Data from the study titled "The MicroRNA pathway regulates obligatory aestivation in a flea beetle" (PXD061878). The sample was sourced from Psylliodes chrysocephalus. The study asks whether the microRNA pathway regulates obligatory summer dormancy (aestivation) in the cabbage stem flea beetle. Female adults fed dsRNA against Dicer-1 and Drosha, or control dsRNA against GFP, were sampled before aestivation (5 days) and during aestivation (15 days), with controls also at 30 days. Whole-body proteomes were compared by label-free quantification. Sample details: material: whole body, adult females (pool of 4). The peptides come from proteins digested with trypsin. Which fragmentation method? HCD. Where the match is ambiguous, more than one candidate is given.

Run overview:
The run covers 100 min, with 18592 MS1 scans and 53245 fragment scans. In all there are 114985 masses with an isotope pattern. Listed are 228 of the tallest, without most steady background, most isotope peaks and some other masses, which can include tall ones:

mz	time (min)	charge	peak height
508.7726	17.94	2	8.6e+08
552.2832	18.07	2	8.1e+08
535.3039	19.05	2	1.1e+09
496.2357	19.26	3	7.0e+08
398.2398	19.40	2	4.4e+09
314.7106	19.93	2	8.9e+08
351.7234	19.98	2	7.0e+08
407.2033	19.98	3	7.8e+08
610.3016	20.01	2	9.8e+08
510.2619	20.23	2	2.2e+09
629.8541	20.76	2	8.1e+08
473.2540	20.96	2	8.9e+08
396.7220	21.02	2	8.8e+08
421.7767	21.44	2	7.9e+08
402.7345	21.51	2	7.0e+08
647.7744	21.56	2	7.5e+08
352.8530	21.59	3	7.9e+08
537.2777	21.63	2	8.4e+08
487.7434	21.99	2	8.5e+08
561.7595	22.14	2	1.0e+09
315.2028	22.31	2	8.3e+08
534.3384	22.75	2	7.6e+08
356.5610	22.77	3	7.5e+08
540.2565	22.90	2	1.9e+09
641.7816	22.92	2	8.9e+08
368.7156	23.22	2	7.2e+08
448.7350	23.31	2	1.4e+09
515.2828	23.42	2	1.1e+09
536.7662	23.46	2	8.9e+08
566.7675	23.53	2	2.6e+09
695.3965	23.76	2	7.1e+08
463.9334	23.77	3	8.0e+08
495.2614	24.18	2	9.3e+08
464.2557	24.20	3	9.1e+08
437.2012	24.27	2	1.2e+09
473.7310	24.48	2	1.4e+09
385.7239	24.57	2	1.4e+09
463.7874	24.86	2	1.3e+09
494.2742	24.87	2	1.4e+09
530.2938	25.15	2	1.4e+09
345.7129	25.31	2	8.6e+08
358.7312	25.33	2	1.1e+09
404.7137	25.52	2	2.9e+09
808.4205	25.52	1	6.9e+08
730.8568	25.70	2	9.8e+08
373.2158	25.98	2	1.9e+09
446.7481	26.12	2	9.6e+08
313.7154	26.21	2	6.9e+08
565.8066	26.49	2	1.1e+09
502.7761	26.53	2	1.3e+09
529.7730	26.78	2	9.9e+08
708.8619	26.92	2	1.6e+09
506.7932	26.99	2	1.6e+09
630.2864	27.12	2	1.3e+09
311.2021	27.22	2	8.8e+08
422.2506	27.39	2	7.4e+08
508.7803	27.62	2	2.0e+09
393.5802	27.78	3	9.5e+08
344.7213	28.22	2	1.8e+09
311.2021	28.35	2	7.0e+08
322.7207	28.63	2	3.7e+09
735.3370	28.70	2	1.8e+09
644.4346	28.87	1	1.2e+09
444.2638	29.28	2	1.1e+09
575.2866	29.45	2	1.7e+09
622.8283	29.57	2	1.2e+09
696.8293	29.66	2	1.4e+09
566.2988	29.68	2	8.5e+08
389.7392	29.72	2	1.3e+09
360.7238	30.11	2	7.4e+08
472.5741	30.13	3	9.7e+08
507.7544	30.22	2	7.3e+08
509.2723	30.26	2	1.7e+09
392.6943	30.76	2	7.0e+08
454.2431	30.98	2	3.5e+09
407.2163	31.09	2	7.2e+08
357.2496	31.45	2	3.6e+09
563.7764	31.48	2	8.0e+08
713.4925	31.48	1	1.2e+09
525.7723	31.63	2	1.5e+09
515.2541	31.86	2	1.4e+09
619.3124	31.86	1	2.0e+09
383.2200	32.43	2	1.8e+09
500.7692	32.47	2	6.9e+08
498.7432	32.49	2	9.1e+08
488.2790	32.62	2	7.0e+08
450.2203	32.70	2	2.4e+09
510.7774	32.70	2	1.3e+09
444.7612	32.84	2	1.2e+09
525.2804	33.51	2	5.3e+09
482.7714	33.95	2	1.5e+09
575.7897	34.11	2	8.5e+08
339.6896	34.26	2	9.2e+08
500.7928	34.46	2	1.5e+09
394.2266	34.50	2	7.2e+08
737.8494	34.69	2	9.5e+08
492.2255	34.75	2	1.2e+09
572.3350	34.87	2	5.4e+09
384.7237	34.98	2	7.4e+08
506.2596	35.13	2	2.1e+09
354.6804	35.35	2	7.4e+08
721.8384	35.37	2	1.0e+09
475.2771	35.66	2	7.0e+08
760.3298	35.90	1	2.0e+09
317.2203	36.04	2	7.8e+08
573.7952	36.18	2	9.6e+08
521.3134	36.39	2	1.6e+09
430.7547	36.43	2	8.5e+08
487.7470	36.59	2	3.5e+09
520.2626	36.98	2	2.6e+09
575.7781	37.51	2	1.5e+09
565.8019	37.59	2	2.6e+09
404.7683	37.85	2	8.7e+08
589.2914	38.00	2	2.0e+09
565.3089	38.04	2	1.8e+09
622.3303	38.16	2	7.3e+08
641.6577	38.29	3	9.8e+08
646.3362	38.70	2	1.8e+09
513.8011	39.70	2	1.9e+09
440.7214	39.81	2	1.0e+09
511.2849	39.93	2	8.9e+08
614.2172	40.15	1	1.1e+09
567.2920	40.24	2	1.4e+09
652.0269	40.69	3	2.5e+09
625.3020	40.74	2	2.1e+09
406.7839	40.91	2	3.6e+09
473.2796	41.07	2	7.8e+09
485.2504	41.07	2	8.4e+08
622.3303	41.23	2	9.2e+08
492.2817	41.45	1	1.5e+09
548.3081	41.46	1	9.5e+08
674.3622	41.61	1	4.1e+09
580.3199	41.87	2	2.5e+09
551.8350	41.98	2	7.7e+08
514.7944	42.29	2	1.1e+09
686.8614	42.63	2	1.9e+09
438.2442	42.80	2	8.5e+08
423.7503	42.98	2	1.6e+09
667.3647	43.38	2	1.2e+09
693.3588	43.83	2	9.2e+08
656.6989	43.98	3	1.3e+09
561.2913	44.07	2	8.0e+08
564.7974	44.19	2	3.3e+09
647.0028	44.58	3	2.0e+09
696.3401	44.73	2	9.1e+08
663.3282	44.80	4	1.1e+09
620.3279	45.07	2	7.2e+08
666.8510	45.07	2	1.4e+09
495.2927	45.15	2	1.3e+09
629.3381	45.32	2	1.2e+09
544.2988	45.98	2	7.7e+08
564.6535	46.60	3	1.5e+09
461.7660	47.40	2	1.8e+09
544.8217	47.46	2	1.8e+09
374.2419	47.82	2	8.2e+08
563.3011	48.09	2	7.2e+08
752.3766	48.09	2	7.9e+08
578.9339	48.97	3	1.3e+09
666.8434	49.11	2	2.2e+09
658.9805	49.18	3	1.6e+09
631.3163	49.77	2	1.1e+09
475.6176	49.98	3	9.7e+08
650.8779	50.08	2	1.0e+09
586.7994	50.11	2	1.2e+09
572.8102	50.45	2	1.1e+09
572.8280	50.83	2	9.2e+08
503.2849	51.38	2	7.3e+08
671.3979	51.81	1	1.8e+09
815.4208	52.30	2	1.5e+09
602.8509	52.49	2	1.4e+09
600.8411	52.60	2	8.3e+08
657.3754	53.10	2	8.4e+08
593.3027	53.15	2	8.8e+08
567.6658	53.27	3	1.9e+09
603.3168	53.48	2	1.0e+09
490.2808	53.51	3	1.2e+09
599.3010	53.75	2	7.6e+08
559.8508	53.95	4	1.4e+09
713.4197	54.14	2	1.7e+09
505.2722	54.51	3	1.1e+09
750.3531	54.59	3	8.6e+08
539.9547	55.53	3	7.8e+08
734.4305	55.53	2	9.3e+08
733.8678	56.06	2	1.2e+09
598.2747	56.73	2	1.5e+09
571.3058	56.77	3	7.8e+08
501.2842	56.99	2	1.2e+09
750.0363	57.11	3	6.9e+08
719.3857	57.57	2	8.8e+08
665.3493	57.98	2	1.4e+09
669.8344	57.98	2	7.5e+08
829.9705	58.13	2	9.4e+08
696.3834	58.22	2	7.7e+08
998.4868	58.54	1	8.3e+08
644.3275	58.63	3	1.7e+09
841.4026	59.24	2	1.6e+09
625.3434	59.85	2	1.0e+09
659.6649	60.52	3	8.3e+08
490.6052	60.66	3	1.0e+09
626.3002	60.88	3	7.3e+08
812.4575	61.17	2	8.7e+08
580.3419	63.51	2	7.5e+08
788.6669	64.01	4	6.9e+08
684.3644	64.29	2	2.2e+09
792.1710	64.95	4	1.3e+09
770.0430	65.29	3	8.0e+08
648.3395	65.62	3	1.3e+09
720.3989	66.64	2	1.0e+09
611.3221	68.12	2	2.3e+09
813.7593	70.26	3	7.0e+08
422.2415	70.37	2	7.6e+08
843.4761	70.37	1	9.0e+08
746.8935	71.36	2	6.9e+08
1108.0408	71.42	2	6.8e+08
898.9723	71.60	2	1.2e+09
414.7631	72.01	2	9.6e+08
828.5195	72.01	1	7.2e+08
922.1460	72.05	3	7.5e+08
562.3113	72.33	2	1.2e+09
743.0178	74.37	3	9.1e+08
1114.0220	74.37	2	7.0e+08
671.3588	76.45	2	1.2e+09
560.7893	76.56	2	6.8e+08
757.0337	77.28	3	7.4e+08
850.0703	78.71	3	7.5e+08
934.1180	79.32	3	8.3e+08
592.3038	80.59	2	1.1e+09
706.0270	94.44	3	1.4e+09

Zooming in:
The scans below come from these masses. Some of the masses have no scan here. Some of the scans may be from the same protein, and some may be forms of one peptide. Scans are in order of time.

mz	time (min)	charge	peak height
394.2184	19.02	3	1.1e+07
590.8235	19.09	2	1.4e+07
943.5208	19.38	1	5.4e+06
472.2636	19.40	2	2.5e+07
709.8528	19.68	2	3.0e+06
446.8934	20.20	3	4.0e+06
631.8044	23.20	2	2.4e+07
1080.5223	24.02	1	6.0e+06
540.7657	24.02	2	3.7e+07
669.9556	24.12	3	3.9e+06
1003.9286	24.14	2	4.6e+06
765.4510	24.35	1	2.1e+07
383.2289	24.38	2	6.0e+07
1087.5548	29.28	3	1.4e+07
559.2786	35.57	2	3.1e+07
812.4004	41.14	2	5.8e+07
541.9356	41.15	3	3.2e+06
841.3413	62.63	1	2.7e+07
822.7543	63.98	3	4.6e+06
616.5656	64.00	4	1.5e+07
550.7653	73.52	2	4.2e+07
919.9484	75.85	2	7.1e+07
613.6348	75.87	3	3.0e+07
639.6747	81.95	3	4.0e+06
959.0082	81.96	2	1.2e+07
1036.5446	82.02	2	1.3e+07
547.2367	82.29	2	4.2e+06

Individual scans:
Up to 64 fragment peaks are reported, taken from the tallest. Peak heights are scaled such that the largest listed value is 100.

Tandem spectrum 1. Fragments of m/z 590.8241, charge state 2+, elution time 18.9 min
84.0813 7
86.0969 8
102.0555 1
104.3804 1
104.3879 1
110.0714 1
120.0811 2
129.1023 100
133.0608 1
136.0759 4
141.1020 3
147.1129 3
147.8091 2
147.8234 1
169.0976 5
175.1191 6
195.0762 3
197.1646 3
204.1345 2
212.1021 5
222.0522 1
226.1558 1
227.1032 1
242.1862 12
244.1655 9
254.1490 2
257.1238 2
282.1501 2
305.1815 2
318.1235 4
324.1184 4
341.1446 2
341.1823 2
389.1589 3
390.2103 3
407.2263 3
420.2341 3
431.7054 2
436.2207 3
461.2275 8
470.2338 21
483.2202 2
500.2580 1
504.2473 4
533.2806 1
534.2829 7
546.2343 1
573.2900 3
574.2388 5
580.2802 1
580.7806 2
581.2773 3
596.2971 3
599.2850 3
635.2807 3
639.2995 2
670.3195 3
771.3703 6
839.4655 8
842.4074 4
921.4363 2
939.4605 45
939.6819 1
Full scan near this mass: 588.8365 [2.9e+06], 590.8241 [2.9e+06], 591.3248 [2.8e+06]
What each peak is: 147.1129: y1+, 204.1345: y2+, 305.1815: y3+, 436.2207: y4+, 599.2850: y5+, 670.3195: y6+, 771.3703: y7+, 842.4074: y8+, 939.4605: y9+, 470.2338: y9++, 534.2829: y10++, 242.1862: b2+, 129.1023: y1-H2O+, 581.2773: y5-H2O+, 461.2275: y9-H2O++, 341.1823: internal PATA, 504.2473: internal PATAY, 84.0813: imm(K-NH3), 86.0969: imm(L/I), 136.0759: imm(Y)
Proposed peptide: IKPATAYMTGK
Confidence: 0.99
Next best: n/a

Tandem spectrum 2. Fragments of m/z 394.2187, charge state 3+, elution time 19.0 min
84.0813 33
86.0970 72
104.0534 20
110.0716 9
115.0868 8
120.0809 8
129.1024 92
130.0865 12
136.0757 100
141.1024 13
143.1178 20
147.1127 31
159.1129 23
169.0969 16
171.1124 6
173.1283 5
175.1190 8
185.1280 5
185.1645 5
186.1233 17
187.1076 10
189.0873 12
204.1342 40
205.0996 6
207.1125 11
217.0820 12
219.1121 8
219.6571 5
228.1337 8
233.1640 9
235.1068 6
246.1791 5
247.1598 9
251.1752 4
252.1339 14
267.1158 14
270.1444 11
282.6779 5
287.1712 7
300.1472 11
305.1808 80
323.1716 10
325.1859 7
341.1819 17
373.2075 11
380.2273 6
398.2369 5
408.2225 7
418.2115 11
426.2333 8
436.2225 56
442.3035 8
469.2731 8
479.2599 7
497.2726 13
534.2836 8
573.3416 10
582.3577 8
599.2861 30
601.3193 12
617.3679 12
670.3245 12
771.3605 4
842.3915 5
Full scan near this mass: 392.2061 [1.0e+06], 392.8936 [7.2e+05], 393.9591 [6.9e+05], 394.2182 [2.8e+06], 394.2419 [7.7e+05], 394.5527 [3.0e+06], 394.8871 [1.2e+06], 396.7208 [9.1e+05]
The same neutral mass as scan 1, at another charge and at about the same time. Shared peaks include scan 1's y1+, y2+, y3+, y4+, y5+, y6+, y7+ and y10++.
What each peak is: 147.1127: y1+, 204.1342: y2+, 305.1808: y3+, 436.2225: y4+, 599.2861: y5+, 300.1472: y5++, 670.3245: y6+, 771.3605: y7+, 534.2836: y10++, 582.3577: b6+, 129.1024: y1-H2O+, 130.0865: y1-NH3+, 186.1233: y2-H2O+, 187.1076: y2-NH3+, 287.1712: y3-H2O+, 418.2115: y4-H2O+, 247.1598: b5-H2O++, 282.6779: b6-H2O++, 141.1024: internal PA-CO, 169.0969: internal PA, 207.1125: internal AY-CO, 235.1068: internal AY, 252.1339: internal PAT-H2O, 270.1444: internal PAT, 341.1819: internal PATA, 398.2369: internal KPAT, 84.0813: imm(K-NH3), 86.0970: imm(L/I), 104.0534: imm(M), 136.0757: imm(Y)
Proposed peptide: IKPATAYMTGK
Confidence: 0.99
Next best: n/a

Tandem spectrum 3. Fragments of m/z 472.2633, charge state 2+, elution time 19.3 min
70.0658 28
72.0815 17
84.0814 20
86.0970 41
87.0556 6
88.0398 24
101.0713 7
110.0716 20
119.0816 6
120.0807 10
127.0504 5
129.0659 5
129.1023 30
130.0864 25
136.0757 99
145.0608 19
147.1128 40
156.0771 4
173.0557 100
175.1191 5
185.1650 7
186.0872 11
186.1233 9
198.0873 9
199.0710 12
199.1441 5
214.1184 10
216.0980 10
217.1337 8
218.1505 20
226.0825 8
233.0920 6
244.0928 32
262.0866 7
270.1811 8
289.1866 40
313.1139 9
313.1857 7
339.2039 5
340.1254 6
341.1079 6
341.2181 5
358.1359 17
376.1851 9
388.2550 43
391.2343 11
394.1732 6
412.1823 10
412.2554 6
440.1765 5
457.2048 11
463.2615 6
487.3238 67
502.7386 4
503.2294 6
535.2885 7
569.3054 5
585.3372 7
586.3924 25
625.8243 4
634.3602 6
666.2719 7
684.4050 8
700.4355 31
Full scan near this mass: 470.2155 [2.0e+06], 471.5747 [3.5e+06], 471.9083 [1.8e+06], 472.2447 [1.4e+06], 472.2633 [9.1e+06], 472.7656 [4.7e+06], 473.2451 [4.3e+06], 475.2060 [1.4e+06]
What each peak is: 147.1128: y1+, 218.1505: y2+, 289.1866: y3+, 388.2550: y4+, 487.3238: y5+, 586.3924: y6+, 700.4355: y7+, 173.0557: b2+, 244.0928: b3+, 358.1359: b4+, 457.2048: b5+, 129.1023: y1-H2O+, 130.0864: y1-NH3+, 226.0825: b3-H2O+, 340.1254: b4-H2O+, 341.1079: b4-NH3+, 440.1765: b5-NH3+, 88.0398: a1+, 145.0608: a2+, 216.0980: a3+, 463.2615: precursor-H2O++, 101.0713: internal GA-CO, 129.0659: internal GA, 186.0872: internal AN, 186.1233: internal NV-CO, 199.1441: internal VV, 214.1184: internal NV, 270.1811: internal VVA, 313.1857: internal NVV, 341.2181: internal VVAA, 412.2554: internal NVVV, 72.0815: imm(V), 84.0814: imm(K-NH3), 87.0556: imm(N)
Proposed peptide: DGANVVVAAK
Confidence: 0.99
Next best: n/a
Further peaks fit a co-eluting peptide: YNNHHIVGSPFK (3+), giving 391.2343: y3+, 535.2885: y5+, 634.3602: y6+, 666.2719: b5+

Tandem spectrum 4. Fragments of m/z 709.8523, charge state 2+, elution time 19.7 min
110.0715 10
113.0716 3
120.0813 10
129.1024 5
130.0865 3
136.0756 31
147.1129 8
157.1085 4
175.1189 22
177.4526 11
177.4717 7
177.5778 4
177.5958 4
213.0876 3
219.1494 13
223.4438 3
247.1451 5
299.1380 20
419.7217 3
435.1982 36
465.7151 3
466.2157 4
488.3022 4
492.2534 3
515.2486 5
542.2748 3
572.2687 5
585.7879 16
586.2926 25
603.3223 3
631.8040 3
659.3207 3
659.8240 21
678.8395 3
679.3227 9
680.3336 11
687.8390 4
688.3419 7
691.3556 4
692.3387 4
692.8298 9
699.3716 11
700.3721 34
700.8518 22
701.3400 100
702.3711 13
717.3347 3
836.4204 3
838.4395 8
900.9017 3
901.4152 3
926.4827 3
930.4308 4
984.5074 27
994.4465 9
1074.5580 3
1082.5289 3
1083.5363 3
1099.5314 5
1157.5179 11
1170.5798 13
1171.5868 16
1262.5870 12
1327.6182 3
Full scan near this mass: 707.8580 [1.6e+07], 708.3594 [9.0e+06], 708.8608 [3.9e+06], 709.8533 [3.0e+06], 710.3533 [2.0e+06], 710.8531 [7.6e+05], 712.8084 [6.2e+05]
What each peak is: 175.1189: y1+, 603.3223: y5+, 984.5074: y8+, 1099.5314: y9+, 1262.5870: y10+, 631.8040: y10++, 435.1982: b3+, 679.3227: b5+, 930.4308: b7+, 465.7151: b7++, 515.2486: b8++, 572.2687: b9++, 157.1085: y1-H2O+, 586.2926: y5-NH3+, 700.8518: precursor-H2O++, 701.3400: precursor-NH3++, 110.0715: imm(H), 136.0756: imm(Y), 466.2157: b7++ isotope
Proposed peptide: RYDLMHNVNTR
Confidence: 0.99
Next best: n/a

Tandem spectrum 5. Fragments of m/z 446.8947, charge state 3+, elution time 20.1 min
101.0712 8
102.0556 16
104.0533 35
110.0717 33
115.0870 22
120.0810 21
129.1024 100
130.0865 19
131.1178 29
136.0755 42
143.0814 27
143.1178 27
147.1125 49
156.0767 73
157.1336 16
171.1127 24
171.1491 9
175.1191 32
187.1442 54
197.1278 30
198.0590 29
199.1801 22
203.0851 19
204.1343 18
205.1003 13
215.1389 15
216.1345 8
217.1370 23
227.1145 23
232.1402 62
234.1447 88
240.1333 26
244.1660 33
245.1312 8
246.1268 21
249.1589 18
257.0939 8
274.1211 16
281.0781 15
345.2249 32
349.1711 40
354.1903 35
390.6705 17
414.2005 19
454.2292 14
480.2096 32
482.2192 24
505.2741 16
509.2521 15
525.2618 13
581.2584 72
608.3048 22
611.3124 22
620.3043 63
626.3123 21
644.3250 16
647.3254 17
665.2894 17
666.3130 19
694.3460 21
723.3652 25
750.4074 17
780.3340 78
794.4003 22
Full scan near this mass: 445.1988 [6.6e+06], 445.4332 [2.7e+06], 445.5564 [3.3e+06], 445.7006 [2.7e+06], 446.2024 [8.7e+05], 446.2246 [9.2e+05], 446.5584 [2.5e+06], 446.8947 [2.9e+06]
What each peak is: 147.1125: y1+, 234.1447: y2+, 349.1711: y3+, 480.2096: y4+, 581.2584: y5+, 694.3460: y6+, 644.3250: b6+, 129.1024: y1-H2O+, 130.0865: y1-NH3+, 216.1345: y2-H2O+, 240.1333: b2-H2O+, 454.2292: b4-H2O+, 525.2618: b5-H2O+, 626.3123: b6-H2O+, 102.0556: a1+, 104.0533: imm(M)
Proposed peptide: EKVDATLTMDSK via the M+1 peak
Confidence: 0.99
Next best: n/a

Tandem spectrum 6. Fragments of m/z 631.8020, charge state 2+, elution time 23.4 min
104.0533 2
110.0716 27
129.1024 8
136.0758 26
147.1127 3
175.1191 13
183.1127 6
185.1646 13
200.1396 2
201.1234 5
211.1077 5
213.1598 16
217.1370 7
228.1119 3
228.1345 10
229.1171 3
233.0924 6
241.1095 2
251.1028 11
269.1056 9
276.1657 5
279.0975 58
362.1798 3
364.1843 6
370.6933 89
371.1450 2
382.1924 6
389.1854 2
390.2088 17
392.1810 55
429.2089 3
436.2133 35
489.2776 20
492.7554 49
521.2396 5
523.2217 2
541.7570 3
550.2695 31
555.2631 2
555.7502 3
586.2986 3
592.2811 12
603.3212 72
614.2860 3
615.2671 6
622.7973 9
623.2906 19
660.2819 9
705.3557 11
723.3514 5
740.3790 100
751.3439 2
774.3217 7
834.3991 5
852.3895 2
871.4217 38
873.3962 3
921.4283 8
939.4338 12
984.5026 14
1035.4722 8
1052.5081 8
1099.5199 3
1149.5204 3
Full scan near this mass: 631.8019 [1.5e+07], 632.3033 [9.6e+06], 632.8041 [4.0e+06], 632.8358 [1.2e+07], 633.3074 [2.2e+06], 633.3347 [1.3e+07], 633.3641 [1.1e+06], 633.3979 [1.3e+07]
Relative to scan 4, the neutral mass is about 156.10 Da lighter. The peaks in common include scan 4's y1+, y5+ and y8+. Shifted by that mass: that scan's b3+ to 279.0975 (b2+ here), b5+ to 523.2217 (b4+ here), b7+ to 774.3217 (b6+ here).
What each peak is: 175.1191: y1+, 276.1657: y2+, 390.2088: y3+, 489.2776: y4+, 603.3212: y5+, 740.3790: y6+, 370.6933: y6++, 871.4217: y7+, 436.2133: y7++, 984.5026: y8+, 492.7554: y8++, 550.2695: y9++, 279.0975: b2+, 392.1810: b3+, 523.2217: b4+, 660.2819: b5+, 774.3217: b6+, 873.3962: b7+, 586.2986: y5-NH3+, 723.3514: y6-NH3+, 362.1798: y6-NH3++, 541.7570: y9-NH3++, 251.1028: a2+, 364.1843: a3+, 622.7973: precursor-H2O++, 623.2906: precursor-NH3++, 201.1234: internal DL-CO, 229.1171: internal DL, 241.1095: internal MH-CO, 269.1056: internal MH, 382.1924: internal LMH, 429.2089: internal NVNT, 104.0533: imm(M), 110.0716: imm(H), 136.0758: imm(Y)
Proposed peptide: YDLMHNVNTR
Confidence: 0.99
Next best: n/a

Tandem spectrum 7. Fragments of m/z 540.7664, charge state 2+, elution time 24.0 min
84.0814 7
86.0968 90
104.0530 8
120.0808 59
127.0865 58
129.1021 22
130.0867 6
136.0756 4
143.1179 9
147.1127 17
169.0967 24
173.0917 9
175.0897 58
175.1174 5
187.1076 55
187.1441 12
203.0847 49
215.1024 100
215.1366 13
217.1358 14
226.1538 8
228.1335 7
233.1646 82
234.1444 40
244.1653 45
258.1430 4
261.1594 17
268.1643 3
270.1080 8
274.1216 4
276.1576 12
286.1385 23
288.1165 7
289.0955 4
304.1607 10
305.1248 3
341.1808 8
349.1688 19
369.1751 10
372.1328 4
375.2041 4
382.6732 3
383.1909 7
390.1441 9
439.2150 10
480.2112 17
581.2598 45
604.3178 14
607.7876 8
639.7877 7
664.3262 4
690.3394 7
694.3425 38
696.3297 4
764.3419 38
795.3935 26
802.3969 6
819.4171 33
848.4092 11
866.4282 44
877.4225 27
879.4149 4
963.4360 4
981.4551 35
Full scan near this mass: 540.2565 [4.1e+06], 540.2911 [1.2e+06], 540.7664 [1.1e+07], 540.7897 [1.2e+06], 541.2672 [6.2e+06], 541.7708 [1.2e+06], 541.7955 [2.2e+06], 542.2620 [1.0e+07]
What each peak is: 147.1127: y1+, 234.1444: y2+, 349.1688: y3+, 480.2112: y4+, 581.2598: y5+, 694.3425: y6+, 795.3935: y7+, 866.4282: y8+, 981.4551: y9+, 215.1024: b2+, 286.1385: b3+, 129.1021: y1-H2O+, 130.0867: y1-NH3+, 848.4092: y8-H2O+, 963.4360: y9-H2O+, 369.1751: b4-H2O+, 187.1076: a2+, 258.1430: a3+, 173.0917: internal AT, 187.1441: internal TL-CO, 215.1366: internal TL, 270.1080: internal DAT-H2O, 288.1165: internal DAT, 84.0814: imm(K-NH3), 86.0968: imm(L/I), 104.0530: imm(M)
Proposed peptide: VDATLTMDSK
Confidence: 0.99
Next best: n/a

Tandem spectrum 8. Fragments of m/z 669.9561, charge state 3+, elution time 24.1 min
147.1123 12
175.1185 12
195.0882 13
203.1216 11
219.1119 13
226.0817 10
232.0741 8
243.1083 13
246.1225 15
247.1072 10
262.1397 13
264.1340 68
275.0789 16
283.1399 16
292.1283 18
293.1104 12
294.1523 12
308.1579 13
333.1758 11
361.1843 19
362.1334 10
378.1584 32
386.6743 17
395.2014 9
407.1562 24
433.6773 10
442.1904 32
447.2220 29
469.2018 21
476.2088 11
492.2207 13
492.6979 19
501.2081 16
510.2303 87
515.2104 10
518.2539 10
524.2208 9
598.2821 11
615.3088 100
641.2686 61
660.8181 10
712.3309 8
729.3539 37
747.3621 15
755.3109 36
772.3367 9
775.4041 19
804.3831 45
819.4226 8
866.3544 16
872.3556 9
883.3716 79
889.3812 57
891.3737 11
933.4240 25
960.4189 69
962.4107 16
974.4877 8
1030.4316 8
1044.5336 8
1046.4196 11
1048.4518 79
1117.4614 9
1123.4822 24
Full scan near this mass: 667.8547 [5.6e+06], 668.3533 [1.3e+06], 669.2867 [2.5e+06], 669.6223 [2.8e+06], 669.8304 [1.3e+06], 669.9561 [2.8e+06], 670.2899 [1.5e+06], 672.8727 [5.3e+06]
What each peak is: 147.1123: y1+, 262.1397: y2+, 333.1758: y3+, 447.2220: y4+, 518.2539: y5+, 615.3088: y6+, 308.1579: y6++, 729.3539: y7+, 889.3812: y8+, 960.4189: y9+, 1123.4822: y10+, 195.0882: b2+, 294.1523: b3+, 395.2014: b4+, 510.2303: b5+, 641.2686: b6+, 755.3109: b7+, 378.1584: b7++, 883.3716: b8+, 442.1904: b8++, 1046.4196: b9+, 1117.4614: b10+, 598.2821: y6-NH3+, 712.3309: y7-NH3+, 872.3556: y8-NH3+, 492.2207: b5-H2O+, 866.3544: b8-NH3+, 433.6773: b8-NH3++, 515.2104: b9-NH3++, 232.0741: internal AC[Carbamidomethyl], 243.1083: internal NQ, 264.1340: internal QY-CO, 275.0789: internal C[Carbamidomethyl]N, 283.1399: internal NPA, 292.1283: internal QY, 469.2018: internal PANAD
Proposed peptide: HGVTDMNQYAC[Carbamidomethyl]NPANADK via the M+2 peak
Confidence: 0.99
Next best: n/a

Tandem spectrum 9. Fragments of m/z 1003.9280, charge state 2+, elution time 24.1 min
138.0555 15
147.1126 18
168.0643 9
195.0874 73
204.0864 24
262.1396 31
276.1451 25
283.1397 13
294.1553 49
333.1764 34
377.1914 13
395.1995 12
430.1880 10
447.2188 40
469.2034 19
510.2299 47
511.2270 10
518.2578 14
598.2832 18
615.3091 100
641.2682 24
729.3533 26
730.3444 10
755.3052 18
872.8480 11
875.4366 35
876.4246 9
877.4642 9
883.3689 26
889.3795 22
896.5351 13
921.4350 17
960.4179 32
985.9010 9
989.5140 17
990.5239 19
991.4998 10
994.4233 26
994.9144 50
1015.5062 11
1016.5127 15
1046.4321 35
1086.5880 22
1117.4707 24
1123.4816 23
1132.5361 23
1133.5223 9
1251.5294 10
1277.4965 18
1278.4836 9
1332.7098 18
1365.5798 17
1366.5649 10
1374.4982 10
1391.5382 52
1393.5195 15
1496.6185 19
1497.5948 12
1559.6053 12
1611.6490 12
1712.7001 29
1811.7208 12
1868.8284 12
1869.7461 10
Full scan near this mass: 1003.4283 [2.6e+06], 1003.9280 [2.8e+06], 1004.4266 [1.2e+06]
What each peak is: 147.1126: y1+, 262.1396: y2+, 333.1764: y3+, 447.2188: y4+, 518.2578: y5+, 615.3091: y6+, 729.3533: y7+, 889.3795: y8+, 960.4179: y9+, 1123.4816: y10+, 1251.5294: y11+, 1365.5798: y12+, 1496.6185: y13+, 1611.6490: y14+, 1712.7001: y15+, 195.0874: b2+, 294.1553: b3+, 395.1995: b4+, 510.2299: b5+, 641.2682: b6+, 755.3052: b7+, 883.3689: b8+, 1046.4321: b9+, 1117.4707: b10+, 1277.4965: b11+, 1391.5382: b12+, 430.1880: y4-NH3+, 598.2832: y6-NH3+, 276.1451: b3-H2O+, 377.1914: b4-H2O+, 994.4233: precursor-H2O++, 994.9144: precursor-NH3++, 283.1397: internal NPA, 469.2034: internal PANAD
Proposed peptide: HGVTDMNQYAC[Carbamidomethyl]NPANADK via the M+1 peak
Confidence: 0.99
Next best: n/a

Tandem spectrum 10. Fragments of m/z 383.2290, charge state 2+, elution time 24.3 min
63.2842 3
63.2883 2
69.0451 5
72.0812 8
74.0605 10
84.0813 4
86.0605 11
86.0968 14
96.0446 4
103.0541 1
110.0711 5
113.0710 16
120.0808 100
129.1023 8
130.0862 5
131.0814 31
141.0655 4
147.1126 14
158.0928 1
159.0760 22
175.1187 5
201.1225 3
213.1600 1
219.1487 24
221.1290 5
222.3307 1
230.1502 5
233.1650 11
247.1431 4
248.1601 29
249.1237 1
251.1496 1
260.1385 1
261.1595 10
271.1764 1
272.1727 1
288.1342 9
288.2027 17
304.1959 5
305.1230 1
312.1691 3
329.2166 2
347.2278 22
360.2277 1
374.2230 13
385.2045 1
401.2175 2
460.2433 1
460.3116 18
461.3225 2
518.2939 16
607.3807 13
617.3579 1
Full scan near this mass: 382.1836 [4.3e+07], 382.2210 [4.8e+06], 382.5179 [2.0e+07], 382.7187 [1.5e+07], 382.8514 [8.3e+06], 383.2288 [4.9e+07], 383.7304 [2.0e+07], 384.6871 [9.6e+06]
What each peak is: 147.1126: y1+, 248.1601: y2+, 347.2278: y3+, 460.3116: y4+, 607.3807: y5+, 304.1959: y5++, 159.0760: b2+, 518.2939: b5+, 129.1023: y1-H2O+, 130.0862: y1-NH3+, 230.1502: y2-H2O+, 329.2166: y3-H2O+, 141.0655: b2-H2O+, 288.1342: b3-H2O+, 401.2175: b4-H2O+, 131.0814: a2+, 374.2230: precursor-H2O++, 201.1225: internal VT, 213.1600: internal LV, 221.1290: internal TF-CO, 233.1650: internal FL-CO, 249.1237: internal TF, 261.1595: internal FL, 360.2277: internal FLV, 72.0812: imm(V), 74.0605: imm(T), 84.0813: imm(K-NH3), 86.0968: imm(L/I), 120.0808: imm(F)
Proposed peptide: GTFLVTK
Confidence: 0.98
Next best: n/a

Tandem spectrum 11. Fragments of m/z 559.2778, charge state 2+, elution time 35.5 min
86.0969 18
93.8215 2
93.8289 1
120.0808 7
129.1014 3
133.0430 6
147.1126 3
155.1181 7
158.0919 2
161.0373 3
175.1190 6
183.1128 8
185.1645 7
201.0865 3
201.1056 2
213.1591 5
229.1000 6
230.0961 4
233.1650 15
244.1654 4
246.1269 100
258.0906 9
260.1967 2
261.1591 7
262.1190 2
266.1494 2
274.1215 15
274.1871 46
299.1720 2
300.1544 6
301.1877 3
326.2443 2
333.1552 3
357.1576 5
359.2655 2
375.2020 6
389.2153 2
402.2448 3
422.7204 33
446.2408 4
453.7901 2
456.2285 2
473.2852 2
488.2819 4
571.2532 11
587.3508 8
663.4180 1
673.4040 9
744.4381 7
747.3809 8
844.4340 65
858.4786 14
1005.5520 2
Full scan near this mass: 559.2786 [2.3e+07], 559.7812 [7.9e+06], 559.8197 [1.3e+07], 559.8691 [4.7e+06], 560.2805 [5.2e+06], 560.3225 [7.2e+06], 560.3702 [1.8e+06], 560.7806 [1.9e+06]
What each peak is: 175.1190: y1+, 274.1871: y2+, 389.2153: y3+, 488.2819: y4+, 587.3508: y5+, 747.3809: y6+, 844.4340: y7+, 422.7204: y7++, 274.1215: b2+, 158.0919: y1-NH3+, 133.0430: a1+, 246.1269: a2+, 230.0961: internal PC[Carbamidomethyl]-CO, 258.0906: internal PC[Carbamidomethyl], 357.1576: internal PC[Carbamidomethyl]V, 456.2285: internal PC[Carbamidomethyl]VV, 571.2532: internal PC[Carbamidomethyl]VVD, 86.0969: imm(L/I)
Proposed peptide: C[Carbamidomethyl]LPC[Carbamidomethyl]VVDVR
Confidence: 0.99
Next best: n/a
Further peaks fit a co-eluting peptide: IFNAISAGVAR (2+), giving 261.1591: b2+, 375.2020: b3+, 402.2448: y4+, 446.2408: b4+, 473.2852: y5+, 744.4381: y8+, 858.4786: y9+, 1005.5520: y10+

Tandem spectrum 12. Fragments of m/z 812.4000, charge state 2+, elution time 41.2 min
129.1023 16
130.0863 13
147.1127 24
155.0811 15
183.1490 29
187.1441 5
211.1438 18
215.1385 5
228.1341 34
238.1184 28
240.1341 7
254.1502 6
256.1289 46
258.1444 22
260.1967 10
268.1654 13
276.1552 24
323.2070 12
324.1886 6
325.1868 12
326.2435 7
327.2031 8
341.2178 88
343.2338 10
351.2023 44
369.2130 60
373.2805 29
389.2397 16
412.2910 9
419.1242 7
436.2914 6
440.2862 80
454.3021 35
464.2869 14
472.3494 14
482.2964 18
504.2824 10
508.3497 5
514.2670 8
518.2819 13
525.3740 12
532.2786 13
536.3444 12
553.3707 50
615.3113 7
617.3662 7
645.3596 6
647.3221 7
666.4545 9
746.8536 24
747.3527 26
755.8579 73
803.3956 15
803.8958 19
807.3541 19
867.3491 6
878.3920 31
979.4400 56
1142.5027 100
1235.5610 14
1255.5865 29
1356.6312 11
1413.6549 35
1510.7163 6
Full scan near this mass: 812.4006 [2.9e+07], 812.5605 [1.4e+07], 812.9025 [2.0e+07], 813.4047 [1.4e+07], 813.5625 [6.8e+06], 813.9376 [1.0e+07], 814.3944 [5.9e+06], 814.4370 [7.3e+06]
What each peak is: 147.1127: y1+, 276.1552: y2+, 389.2397: y3+, 518.2819: y4+, 647.3221: y5+, 807.3541: y6+, 878.3920: y7+, 979.4400: y8+, 1142.5027: y9+, 1255.5865: y10+, 1356.6312: y11+, 1413.6549: y12+, 1510.7163: y13+, 755.8579: y13++, 211.1438: b2+, 268.1654: b3+, 369.2130: b4+, 482.2964: b5+, 645.3596: b6+, 1235.5610: b11+, 129.1023: y1-H2O+, 130.0863: y1-NH3+, 258.1444: y2-H2O+, 746.8536: y13-H2O++, 351.2023: b4-H2O+, 464.2869: b5-H2O+, 183.1490: a2+, 341.2178: a4+, 454.3021: a5+, 617.3662: a6+, 803.3956: precursor-H2O++, 155.0811: internal PG, 187.1441: internal TI-CO, 215.1385: internal TI, 238.1184: internal PGT-H2O, 256.1289: internal PGT, 419.1242: internal C[Carbamidomethyl]EE, 532.2786: internal PGTIY, 747.3527: y13-H2O++ isotope, 803.8958: precursor-H2O++ isotope
Proposed peptide: LPGTIYTAC[Carbamidomethyl]EEIEK
Confidence: 0.99
Next best: n/a

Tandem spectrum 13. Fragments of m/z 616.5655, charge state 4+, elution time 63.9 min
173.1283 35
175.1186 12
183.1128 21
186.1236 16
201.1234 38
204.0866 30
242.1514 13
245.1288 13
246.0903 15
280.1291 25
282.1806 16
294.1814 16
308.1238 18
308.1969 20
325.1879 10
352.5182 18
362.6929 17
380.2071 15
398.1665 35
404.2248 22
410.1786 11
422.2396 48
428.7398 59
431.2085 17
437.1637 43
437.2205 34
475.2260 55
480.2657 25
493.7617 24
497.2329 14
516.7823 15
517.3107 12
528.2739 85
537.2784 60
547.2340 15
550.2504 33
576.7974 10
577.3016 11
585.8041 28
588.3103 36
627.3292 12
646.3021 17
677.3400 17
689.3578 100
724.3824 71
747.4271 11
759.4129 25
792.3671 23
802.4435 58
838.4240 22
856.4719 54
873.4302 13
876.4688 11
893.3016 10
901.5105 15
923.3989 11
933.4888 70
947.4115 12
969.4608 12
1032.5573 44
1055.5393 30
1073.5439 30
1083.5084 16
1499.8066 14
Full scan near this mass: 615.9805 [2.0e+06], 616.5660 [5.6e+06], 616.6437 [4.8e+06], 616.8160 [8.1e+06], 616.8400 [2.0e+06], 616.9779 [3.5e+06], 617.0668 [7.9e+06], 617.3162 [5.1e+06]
What each peak is: 294.1814: y2+, 480.2657: y3+, 627.3292: y4+, 724.3824: y5+, 362.6929: y5++, 838.4240: y6+, 969.4608: y7+, 1083.5084: y8+, 410.1786: b4+, 547.2340: b5+, 646.3021: b6+, 873.4302: b8+, 437.2205: b8++, 493.7617: b9++, 1073.5439: b10+, 537.2784: b10++, 585.8041: b11++, 1055.5393: b10-H2O+, 528.2739: b10-H2O++, 576.7974: b11-H2O++, 308.1969: internal PPL, 325.1879: internal PLN, 422.2396: internal PPLN, 431.2085: internal PFW, 577.3016: b11-H2O++ isotope
Proposed peptide: SNHAHVLNLSPPLNMNPFWFK
Confidence: 0.99
Next best: n/a

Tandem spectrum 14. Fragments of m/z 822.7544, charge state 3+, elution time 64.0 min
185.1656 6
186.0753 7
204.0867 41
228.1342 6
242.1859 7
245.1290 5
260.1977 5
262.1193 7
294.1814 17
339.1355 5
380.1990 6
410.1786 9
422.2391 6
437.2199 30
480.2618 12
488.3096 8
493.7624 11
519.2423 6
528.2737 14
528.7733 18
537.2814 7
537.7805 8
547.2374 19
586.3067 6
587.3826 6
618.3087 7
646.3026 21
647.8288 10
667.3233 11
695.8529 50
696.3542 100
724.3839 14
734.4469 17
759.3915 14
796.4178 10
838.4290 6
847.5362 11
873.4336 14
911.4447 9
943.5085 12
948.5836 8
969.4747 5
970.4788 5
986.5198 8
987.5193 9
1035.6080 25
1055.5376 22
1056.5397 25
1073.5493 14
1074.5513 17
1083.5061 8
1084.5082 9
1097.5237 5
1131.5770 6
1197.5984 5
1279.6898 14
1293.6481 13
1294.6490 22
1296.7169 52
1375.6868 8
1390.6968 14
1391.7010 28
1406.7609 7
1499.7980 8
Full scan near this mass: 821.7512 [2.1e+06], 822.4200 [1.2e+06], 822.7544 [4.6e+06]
What each peak is: 294.1814: y2+, 480.2618: y3+, 724.3839: y5+, 838.4290: y6+, 969.4747: y7+, 1083.5061: y8+, 1293.6481: y10+, 1390.6968: y11+, 695.8529: y11++, 1131.5770: y19++, 410.1786: b4+, 547.2374: b5+, 646.3026: b6+, 759.3915: b7+, 380.1990: b7++, 873.4336: b8+, 437.2199: b8++, 986.5198: b9+, 493.7624: b9++, 1073.5493: b10+, 537.2814: b10++, 1055.5376: b10-H2O+, 528.2737: b10-H2O++, 519.2423: a5+, 618.3087: a6+, 228.1342: internal LN, 245.1290: internal PF, 422.2391: internal PPLN, 667.3233: internal PPLNMN, 528.7733: b10-H2O++ isotope, 537.7805: b10++ isotope, 696.3542: y11++ isotope, 970.4788: y7+ isotope, 987.5193: b9+ isotope, 1056.5397: b10-H2O+ isotope, 1074.5513: b10+ isotope, 1084.5082: y8+ isotope, 1294.6490: y10+ isotope, 1391.7010: y11+ isotope
Proposed peptide: SNHAHVLNLSPPLNMNPFWFK via the M+3 peak
Confidence: 0.99
Next best: n/a

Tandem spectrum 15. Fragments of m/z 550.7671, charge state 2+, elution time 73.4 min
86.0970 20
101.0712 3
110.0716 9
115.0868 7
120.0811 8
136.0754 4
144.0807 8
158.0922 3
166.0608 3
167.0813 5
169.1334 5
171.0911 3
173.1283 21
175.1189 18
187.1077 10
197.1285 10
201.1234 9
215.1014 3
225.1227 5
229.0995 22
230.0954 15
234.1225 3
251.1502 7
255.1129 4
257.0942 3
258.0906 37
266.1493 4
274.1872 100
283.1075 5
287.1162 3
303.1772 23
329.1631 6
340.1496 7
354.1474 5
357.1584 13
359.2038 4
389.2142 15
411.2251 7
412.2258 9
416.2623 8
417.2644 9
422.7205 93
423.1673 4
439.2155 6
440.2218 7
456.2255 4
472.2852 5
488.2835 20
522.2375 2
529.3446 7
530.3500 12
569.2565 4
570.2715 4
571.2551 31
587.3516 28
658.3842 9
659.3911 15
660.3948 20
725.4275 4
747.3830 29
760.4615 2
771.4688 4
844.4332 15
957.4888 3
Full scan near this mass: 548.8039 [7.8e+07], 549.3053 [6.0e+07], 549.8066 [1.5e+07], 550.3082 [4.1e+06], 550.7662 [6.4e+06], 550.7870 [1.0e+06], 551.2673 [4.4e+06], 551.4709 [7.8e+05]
Compared with scan 11, this peptide measures about 17.02 Da lighter. Recurring here: that scan's y1+, y2+, y3+, y4+, y5+, y6+, y7+ and y7++. Shifted by that mass: scan 11's b2+ to 257.0942.
What each peak is: 175.1189: y1+, 274.1872: y2+, 389.2142: y3+, 488.2835: y4+, 587.3516: y5+, 747.3830: y6+, 844.4332: y7+, 422.7205: y7++, 257.0942: b2+, 354.1474: b3+, 158.0922: y1-NH3+, 229.0995: a2+, 187.1077: internal VD-CO, 215.1014: internal VD, 230.0954: internal PC[Carbamidomethyl]-CO, 258.0906: internal PC[Carbamidomethyl], 357.1584: internal PC[Carbamidomethyl]V, 456.2255: internal PC[Carbamidomethyl]VV, 571.2551: internal PC[Carbamidomethyl]VVD, 86.0970: imm(L/I)
Proposed peptide: C[Pyro-carbamidomethyl]LPC[Carbamidomethyl]VVDVR
Confidence: 0.75
Next best: n/a

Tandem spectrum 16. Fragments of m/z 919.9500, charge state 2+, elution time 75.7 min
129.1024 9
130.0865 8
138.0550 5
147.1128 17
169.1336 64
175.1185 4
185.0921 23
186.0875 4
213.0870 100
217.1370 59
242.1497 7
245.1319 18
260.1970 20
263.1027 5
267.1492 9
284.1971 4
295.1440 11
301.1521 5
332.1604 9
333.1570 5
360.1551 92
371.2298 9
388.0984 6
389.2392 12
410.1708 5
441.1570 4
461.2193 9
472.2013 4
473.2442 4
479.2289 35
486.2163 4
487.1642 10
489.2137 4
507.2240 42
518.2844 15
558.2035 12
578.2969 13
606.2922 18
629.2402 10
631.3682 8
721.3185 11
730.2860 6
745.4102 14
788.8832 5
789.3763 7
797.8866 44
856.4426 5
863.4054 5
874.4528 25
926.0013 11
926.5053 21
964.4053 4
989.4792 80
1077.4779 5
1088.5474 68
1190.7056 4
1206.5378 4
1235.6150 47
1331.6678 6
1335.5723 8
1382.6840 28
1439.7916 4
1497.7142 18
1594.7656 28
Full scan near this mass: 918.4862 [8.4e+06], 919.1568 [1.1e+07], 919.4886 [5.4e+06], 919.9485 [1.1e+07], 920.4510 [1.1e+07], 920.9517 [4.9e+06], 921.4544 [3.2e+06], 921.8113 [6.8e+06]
What each peak is: 147.1128: y1+, 260.1970: y2+, 389.2392: y3+, 518.2844: y4+, 631.3682: y5+, 745.4102: y6+, 874.4528: y7+, 989.4792: y8+, 1088.5474: y9+, 1235.6150: y10+, 1382.6840: y11+, 1497.7142: y12+, 1594.7656: y13+, 797.8866: y13++, 863.4054: y14++, 245.1319: b2+, 129.1024: y1-H2O+, 130.0865: y1-NH3+, 371.2298: y3-H2O+, 856.4426: y7-H2O+, 788.8832: y13-H2O++, 789.3763: y13-NH3++, 217.1370: a2+, 185.0921: internal PD-CO, 213.0870: internal PD, 263.1027: internal DF, 267.1492: internal FF-CO, 295.1440: internal FF, 360.1551: internal PDF, 410.1708: internal DFF, 472.2013: internal DENL, 486.2163: internal ENLE, 507.2240: internal PDFF, 606.2922: internal PDFFV, 721.3185: internal PDFFVD
Proposed peptide: LMPDFFVDENLEEIK
Confidence: 0.99
Next best: n/a

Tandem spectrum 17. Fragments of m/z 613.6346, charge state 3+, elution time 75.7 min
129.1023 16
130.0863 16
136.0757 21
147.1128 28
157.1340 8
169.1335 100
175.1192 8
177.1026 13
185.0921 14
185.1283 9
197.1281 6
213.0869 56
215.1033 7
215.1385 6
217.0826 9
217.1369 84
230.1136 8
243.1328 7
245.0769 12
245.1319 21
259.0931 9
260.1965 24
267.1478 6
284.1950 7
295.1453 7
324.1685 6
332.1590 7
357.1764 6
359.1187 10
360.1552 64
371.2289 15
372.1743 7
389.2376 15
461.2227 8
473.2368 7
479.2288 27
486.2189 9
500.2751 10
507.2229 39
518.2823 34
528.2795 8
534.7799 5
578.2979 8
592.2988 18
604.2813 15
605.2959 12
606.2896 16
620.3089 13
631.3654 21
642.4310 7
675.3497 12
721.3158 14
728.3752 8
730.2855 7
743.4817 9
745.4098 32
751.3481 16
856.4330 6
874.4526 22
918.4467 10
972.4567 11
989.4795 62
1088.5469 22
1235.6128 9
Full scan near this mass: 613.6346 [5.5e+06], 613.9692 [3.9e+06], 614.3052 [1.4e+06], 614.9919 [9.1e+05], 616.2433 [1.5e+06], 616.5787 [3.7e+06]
The same neutral mass as scan 16, at another charge and at about the same time. Recurring here: scan 16's y3+, y4+, y5+, y6+, y7+, y8+, y9+ and y10+.
What each peak is: 147.1128: y1+, 260.1965: y2+, 389.2376: y3+, 518.2823: y4+, 631.3654: y5+, 745.4098: y6+, 874.4526: y7+, 989.4795: y8+, 1088.5469: y9+, 1235.6128: y10+, 245.1319: b2+, 604.2813: b5+, 751.3481: b6+, 129.1023: y1-H2O+, 130.0863: y1-NH3+, 371.2289: y3-H2O+, 500.2751: y4-H2O+, 856.4330: y7-H2O+, 972.4567: y8-NH3+, 217.1369: a2+, 185.0921: internal PD-CO, 213.0869: internal PD, 215.1033: internal VD, 215.1385: internal LE-CO, 217.0826: internal DE-CO, 243.1328: internal LE, 245.0769: internal DE, 259.0931: internal EE, 267.1478: internal FF-CO, 295.1453: internal FF, 357.1764: internal ENL, 359.1187: internal DEN, 360.1552: internal PDF, 372.1743: internal LEE, 486.2189: internal ENLE, 507.2229: internal PDFF, 606.2896: internal PDFFV, 721.3158: internal PDFFVD
Proposed peptide: LMPDFFVDENLEEIK
Confidence: 0.99
Next best: n/a

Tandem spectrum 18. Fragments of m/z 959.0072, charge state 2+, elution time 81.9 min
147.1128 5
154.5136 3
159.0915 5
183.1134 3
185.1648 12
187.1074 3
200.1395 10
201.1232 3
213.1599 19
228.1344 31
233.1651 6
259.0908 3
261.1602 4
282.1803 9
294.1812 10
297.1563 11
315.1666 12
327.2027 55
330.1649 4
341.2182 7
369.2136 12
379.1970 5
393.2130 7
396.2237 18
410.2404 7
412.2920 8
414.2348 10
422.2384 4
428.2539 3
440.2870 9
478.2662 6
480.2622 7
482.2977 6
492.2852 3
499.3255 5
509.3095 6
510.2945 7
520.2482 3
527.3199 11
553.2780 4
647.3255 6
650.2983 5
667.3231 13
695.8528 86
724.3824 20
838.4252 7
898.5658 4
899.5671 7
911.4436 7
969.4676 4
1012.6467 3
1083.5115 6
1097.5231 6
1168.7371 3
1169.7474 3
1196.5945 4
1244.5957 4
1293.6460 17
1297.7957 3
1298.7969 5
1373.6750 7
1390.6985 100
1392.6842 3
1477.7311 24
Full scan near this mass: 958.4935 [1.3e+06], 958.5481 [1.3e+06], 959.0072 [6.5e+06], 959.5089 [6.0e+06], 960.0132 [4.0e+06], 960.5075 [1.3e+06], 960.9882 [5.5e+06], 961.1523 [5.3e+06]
Relative to scan 13, this peptide measures about 546.23 Da lighter. Shared peaks include scan 13's y2+, y3+, y5+, y6+, y7+ and y8+. Shifted by that mass: that scan's b8+ to 327.2027 (b3+ here), b10+ to 527.3199 (b5+ here).
What each peak is: 147.1128: y1+, 294.1812: y2+, 480.2622: y3+, 724.3824: y5+, 838.4252: y6+, 969.4676: y7+, 1083.5115: y8+, 1196.5945: y9+, 1293.6460: y10+, 647.3255: y10++, 1390.6985: y11+, 695.8528: y11++, 1477.7311: y12+, 213.1599: b2+, 327.2027: b3+, 440.2870: b4+, 527.3199: b5+, 1373.6750: y11-NH3+, 509.3095: b5-H2O+, 510.2945: b5-NH3+, 185.1648: a2+, 412.2920: a4+, 499.3255: a5+, 183.1134: internal LS-H2O, 200.1395: internal LN-CO, 201.1232: internal LS, 228.1344: internal LN, 297.1563: internal NLS-H2O, 315.1666: internal NLS, 341.2182: internal LNL, 422.2384: internal PPLN, 428.2539: internal LNLS, 553.2780: internal PPLNM, 667.3231: internal PPLNMN, 159.0915: imm(W)
Proposed peptide: VLNLSPPLNMNPFWFK
Confidence: 0.99
Next best: n/a

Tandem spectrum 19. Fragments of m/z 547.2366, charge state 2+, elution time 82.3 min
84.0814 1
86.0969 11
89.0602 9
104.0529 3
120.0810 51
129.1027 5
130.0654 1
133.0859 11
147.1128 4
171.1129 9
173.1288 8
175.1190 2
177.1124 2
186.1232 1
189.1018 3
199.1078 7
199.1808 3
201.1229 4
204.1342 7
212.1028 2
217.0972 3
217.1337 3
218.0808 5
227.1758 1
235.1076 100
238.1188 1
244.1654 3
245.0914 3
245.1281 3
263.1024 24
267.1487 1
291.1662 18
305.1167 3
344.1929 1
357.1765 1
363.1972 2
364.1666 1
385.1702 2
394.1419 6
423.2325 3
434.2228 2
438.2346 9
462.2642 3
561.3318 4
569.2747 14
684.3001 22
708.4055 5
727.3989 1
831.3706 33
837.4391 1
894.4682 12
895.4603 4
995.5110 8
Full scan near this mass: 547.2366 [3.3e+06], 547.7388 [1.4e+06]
What each peak is: 147.1128: y1+, 204.1342: y2+, 291.1662: y3+, 438.2346: y4+, 569.2747: y5+, 684.3001: y6+, 831.3706: y7+, 263.1024: b2+, 129.1027: y1-H2O+, 186.1232: y2-H2O+, 245.0914: b2-H2O+, 235.1076: a2+, 394.1419: internal FDM, 84.0814: imm(K-NH3), 104.0529: imm(M), 120.0810: imm(F)
Proposed peptide: N[Deamidated]FFDMFSGK
Confidence: 0.98
Next best: n/a

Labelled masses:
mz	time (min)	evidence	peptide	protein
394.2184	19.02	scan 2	IKPATAYMTGK	Hydroxysteroid dehydrogenase-like protein 2 (A0A9P0GF12)
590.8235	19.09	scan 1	IKPATAYMTGK	Hydroxysteroid dehydrogenase-like protein 2 (A0A9P0GF12)
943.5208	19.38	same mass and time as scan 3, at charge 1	DGANVVVAAK	Hydroxysteroid dehydrogenase-like protein 2 (A0A9P0GF12)
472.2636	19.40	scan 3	DGANVVVAAK	Hydroxysteroid dehydrogenase-like protein 2 (A0A9P0GF12)
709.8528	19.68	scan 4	RYDLMHNVNTR	Hydroxysteroid dehydrogenase-like protein 2 (A0A9P0GF12)
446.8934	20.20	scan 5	EKVDATLTMDSK via the M+1 peak	Hydroxysteroid dehydrogenase-like protein 2 (A0A9P0GF12)
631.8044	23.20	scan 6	YDLMHNVNTR	Hydroxysteroid dehydrogenase-like protein 2 (A0A9P0GF12)
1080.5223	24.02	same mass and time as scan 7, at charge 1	VDATLTMDSK	Hydroxysteroid dehydrogenase-like protein 2 (A0A9P0GF12)
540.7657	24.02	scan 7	VDATLTMDSK	Hydroxysteroid dehydrogenase-like protein 2 (A0A9P0GF12)
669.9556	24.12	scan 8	HGVTDMNQYAC[Carbamidomethyl]NPANADK via the M+2 peak	Hydroxysteroid dehydrogenase-like protein 2 (A0A9P0GF12)
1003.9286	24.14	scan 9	HGVTDMNQYAC[Carbamidomethyl]NPANADK via the M+1 peak	Hydroxysteroid dehydrogenase-like protein 2 (A0A9P0GF12)
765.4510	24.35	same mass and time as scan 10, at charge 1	GTFLVTK	Hydroxysteroid dehydrogenase-like protein 2 (A0A9P0GF12)
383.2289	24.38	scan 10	GTFLVTK	Hydroxysteroid dehydrogenase-like protein 2 (A0A9P0GF12)
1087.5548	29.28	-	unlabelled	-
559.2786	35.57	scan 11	C[Carbamidomethyl]LPC[Carbamidomethyl]VVDVR	Hydroxysteroid dehydrogenase-like protein 2 (A0A9P0GF12)
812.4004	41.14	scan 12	LPGTIYTAC[Carbamidomethyl]EEIEK	Hydroxysteroid dehydrogenase-like protein 2 (A0A9P0GF12)
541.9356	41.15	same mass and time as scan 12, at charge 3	LPGTIYTAC[Carbamidomethyl]EEIEK	Hydroxysteroid dehydrogenase-like protein 2 (A0A9P0GF12)
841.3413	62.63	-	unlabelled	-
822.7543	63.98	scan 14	SNHAHVLNLSPPLNMNPFWFK via the M+3 peak	Hydroxysteroid dehydrogenase-like protein 2 (A0A9P0GF12)
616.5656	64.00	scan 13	SNHAHVLNLSPPLNMNPFWFK	Hydroxysteroid dehydrogenase-like protein 2 (A0A9P0GF12)
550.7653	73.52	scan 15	C[Pyro-carbamidomethyl]LPC[Carbamidomethyl]VVDVR (uncertain)	Hydroxysteroid dehydrogenase-like protein 2 (A0A9P0GF12), if the peptide is right
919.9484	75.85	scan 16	LMPDFFVDENLEEIK	Hydroxysteroid dehydrogenase-like protein 2 (A0A9P0GF12)
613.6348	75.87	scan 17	LMPDFFVDENLEEIK	Hydroxysteroid dehydrogenase-like protein 2 (A0A9P0GF12)
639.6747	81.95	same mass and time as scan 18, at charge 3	VLNLSPPLNMNPFWFK	Hydroxysteroid dehydrogenase-like protein 2 (A0A9P0GF12)
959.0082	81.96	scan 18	VLNLSPPLNMNPFWFK	Hydroxysteroid dehydrogenase-like protein 2 (A0A9P0GF12)
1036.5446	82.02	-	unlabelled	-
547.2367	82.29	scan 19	N[Deamidated]FFDMFSGK	Hydroxysteroid dehydrogenase-like protein 2 (A0A9P0GF12)

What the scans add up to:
- Scans 1, 2, 3, 4, 5, 6, 7, 8, 9, 10, 11, 12, 13, 14, 16, 17, 18 and 19: 14 peptides of Hydroxysteroid dehydrogenase-like protein 2 (PSYICH_LOCUS8619, A0A9P0GF12). These scans cover residues 32-41, 49-62, 67-75, 116-133, 142-162, 253-285 and 361-392 of its 416 residues. Scan 15 may belong here too.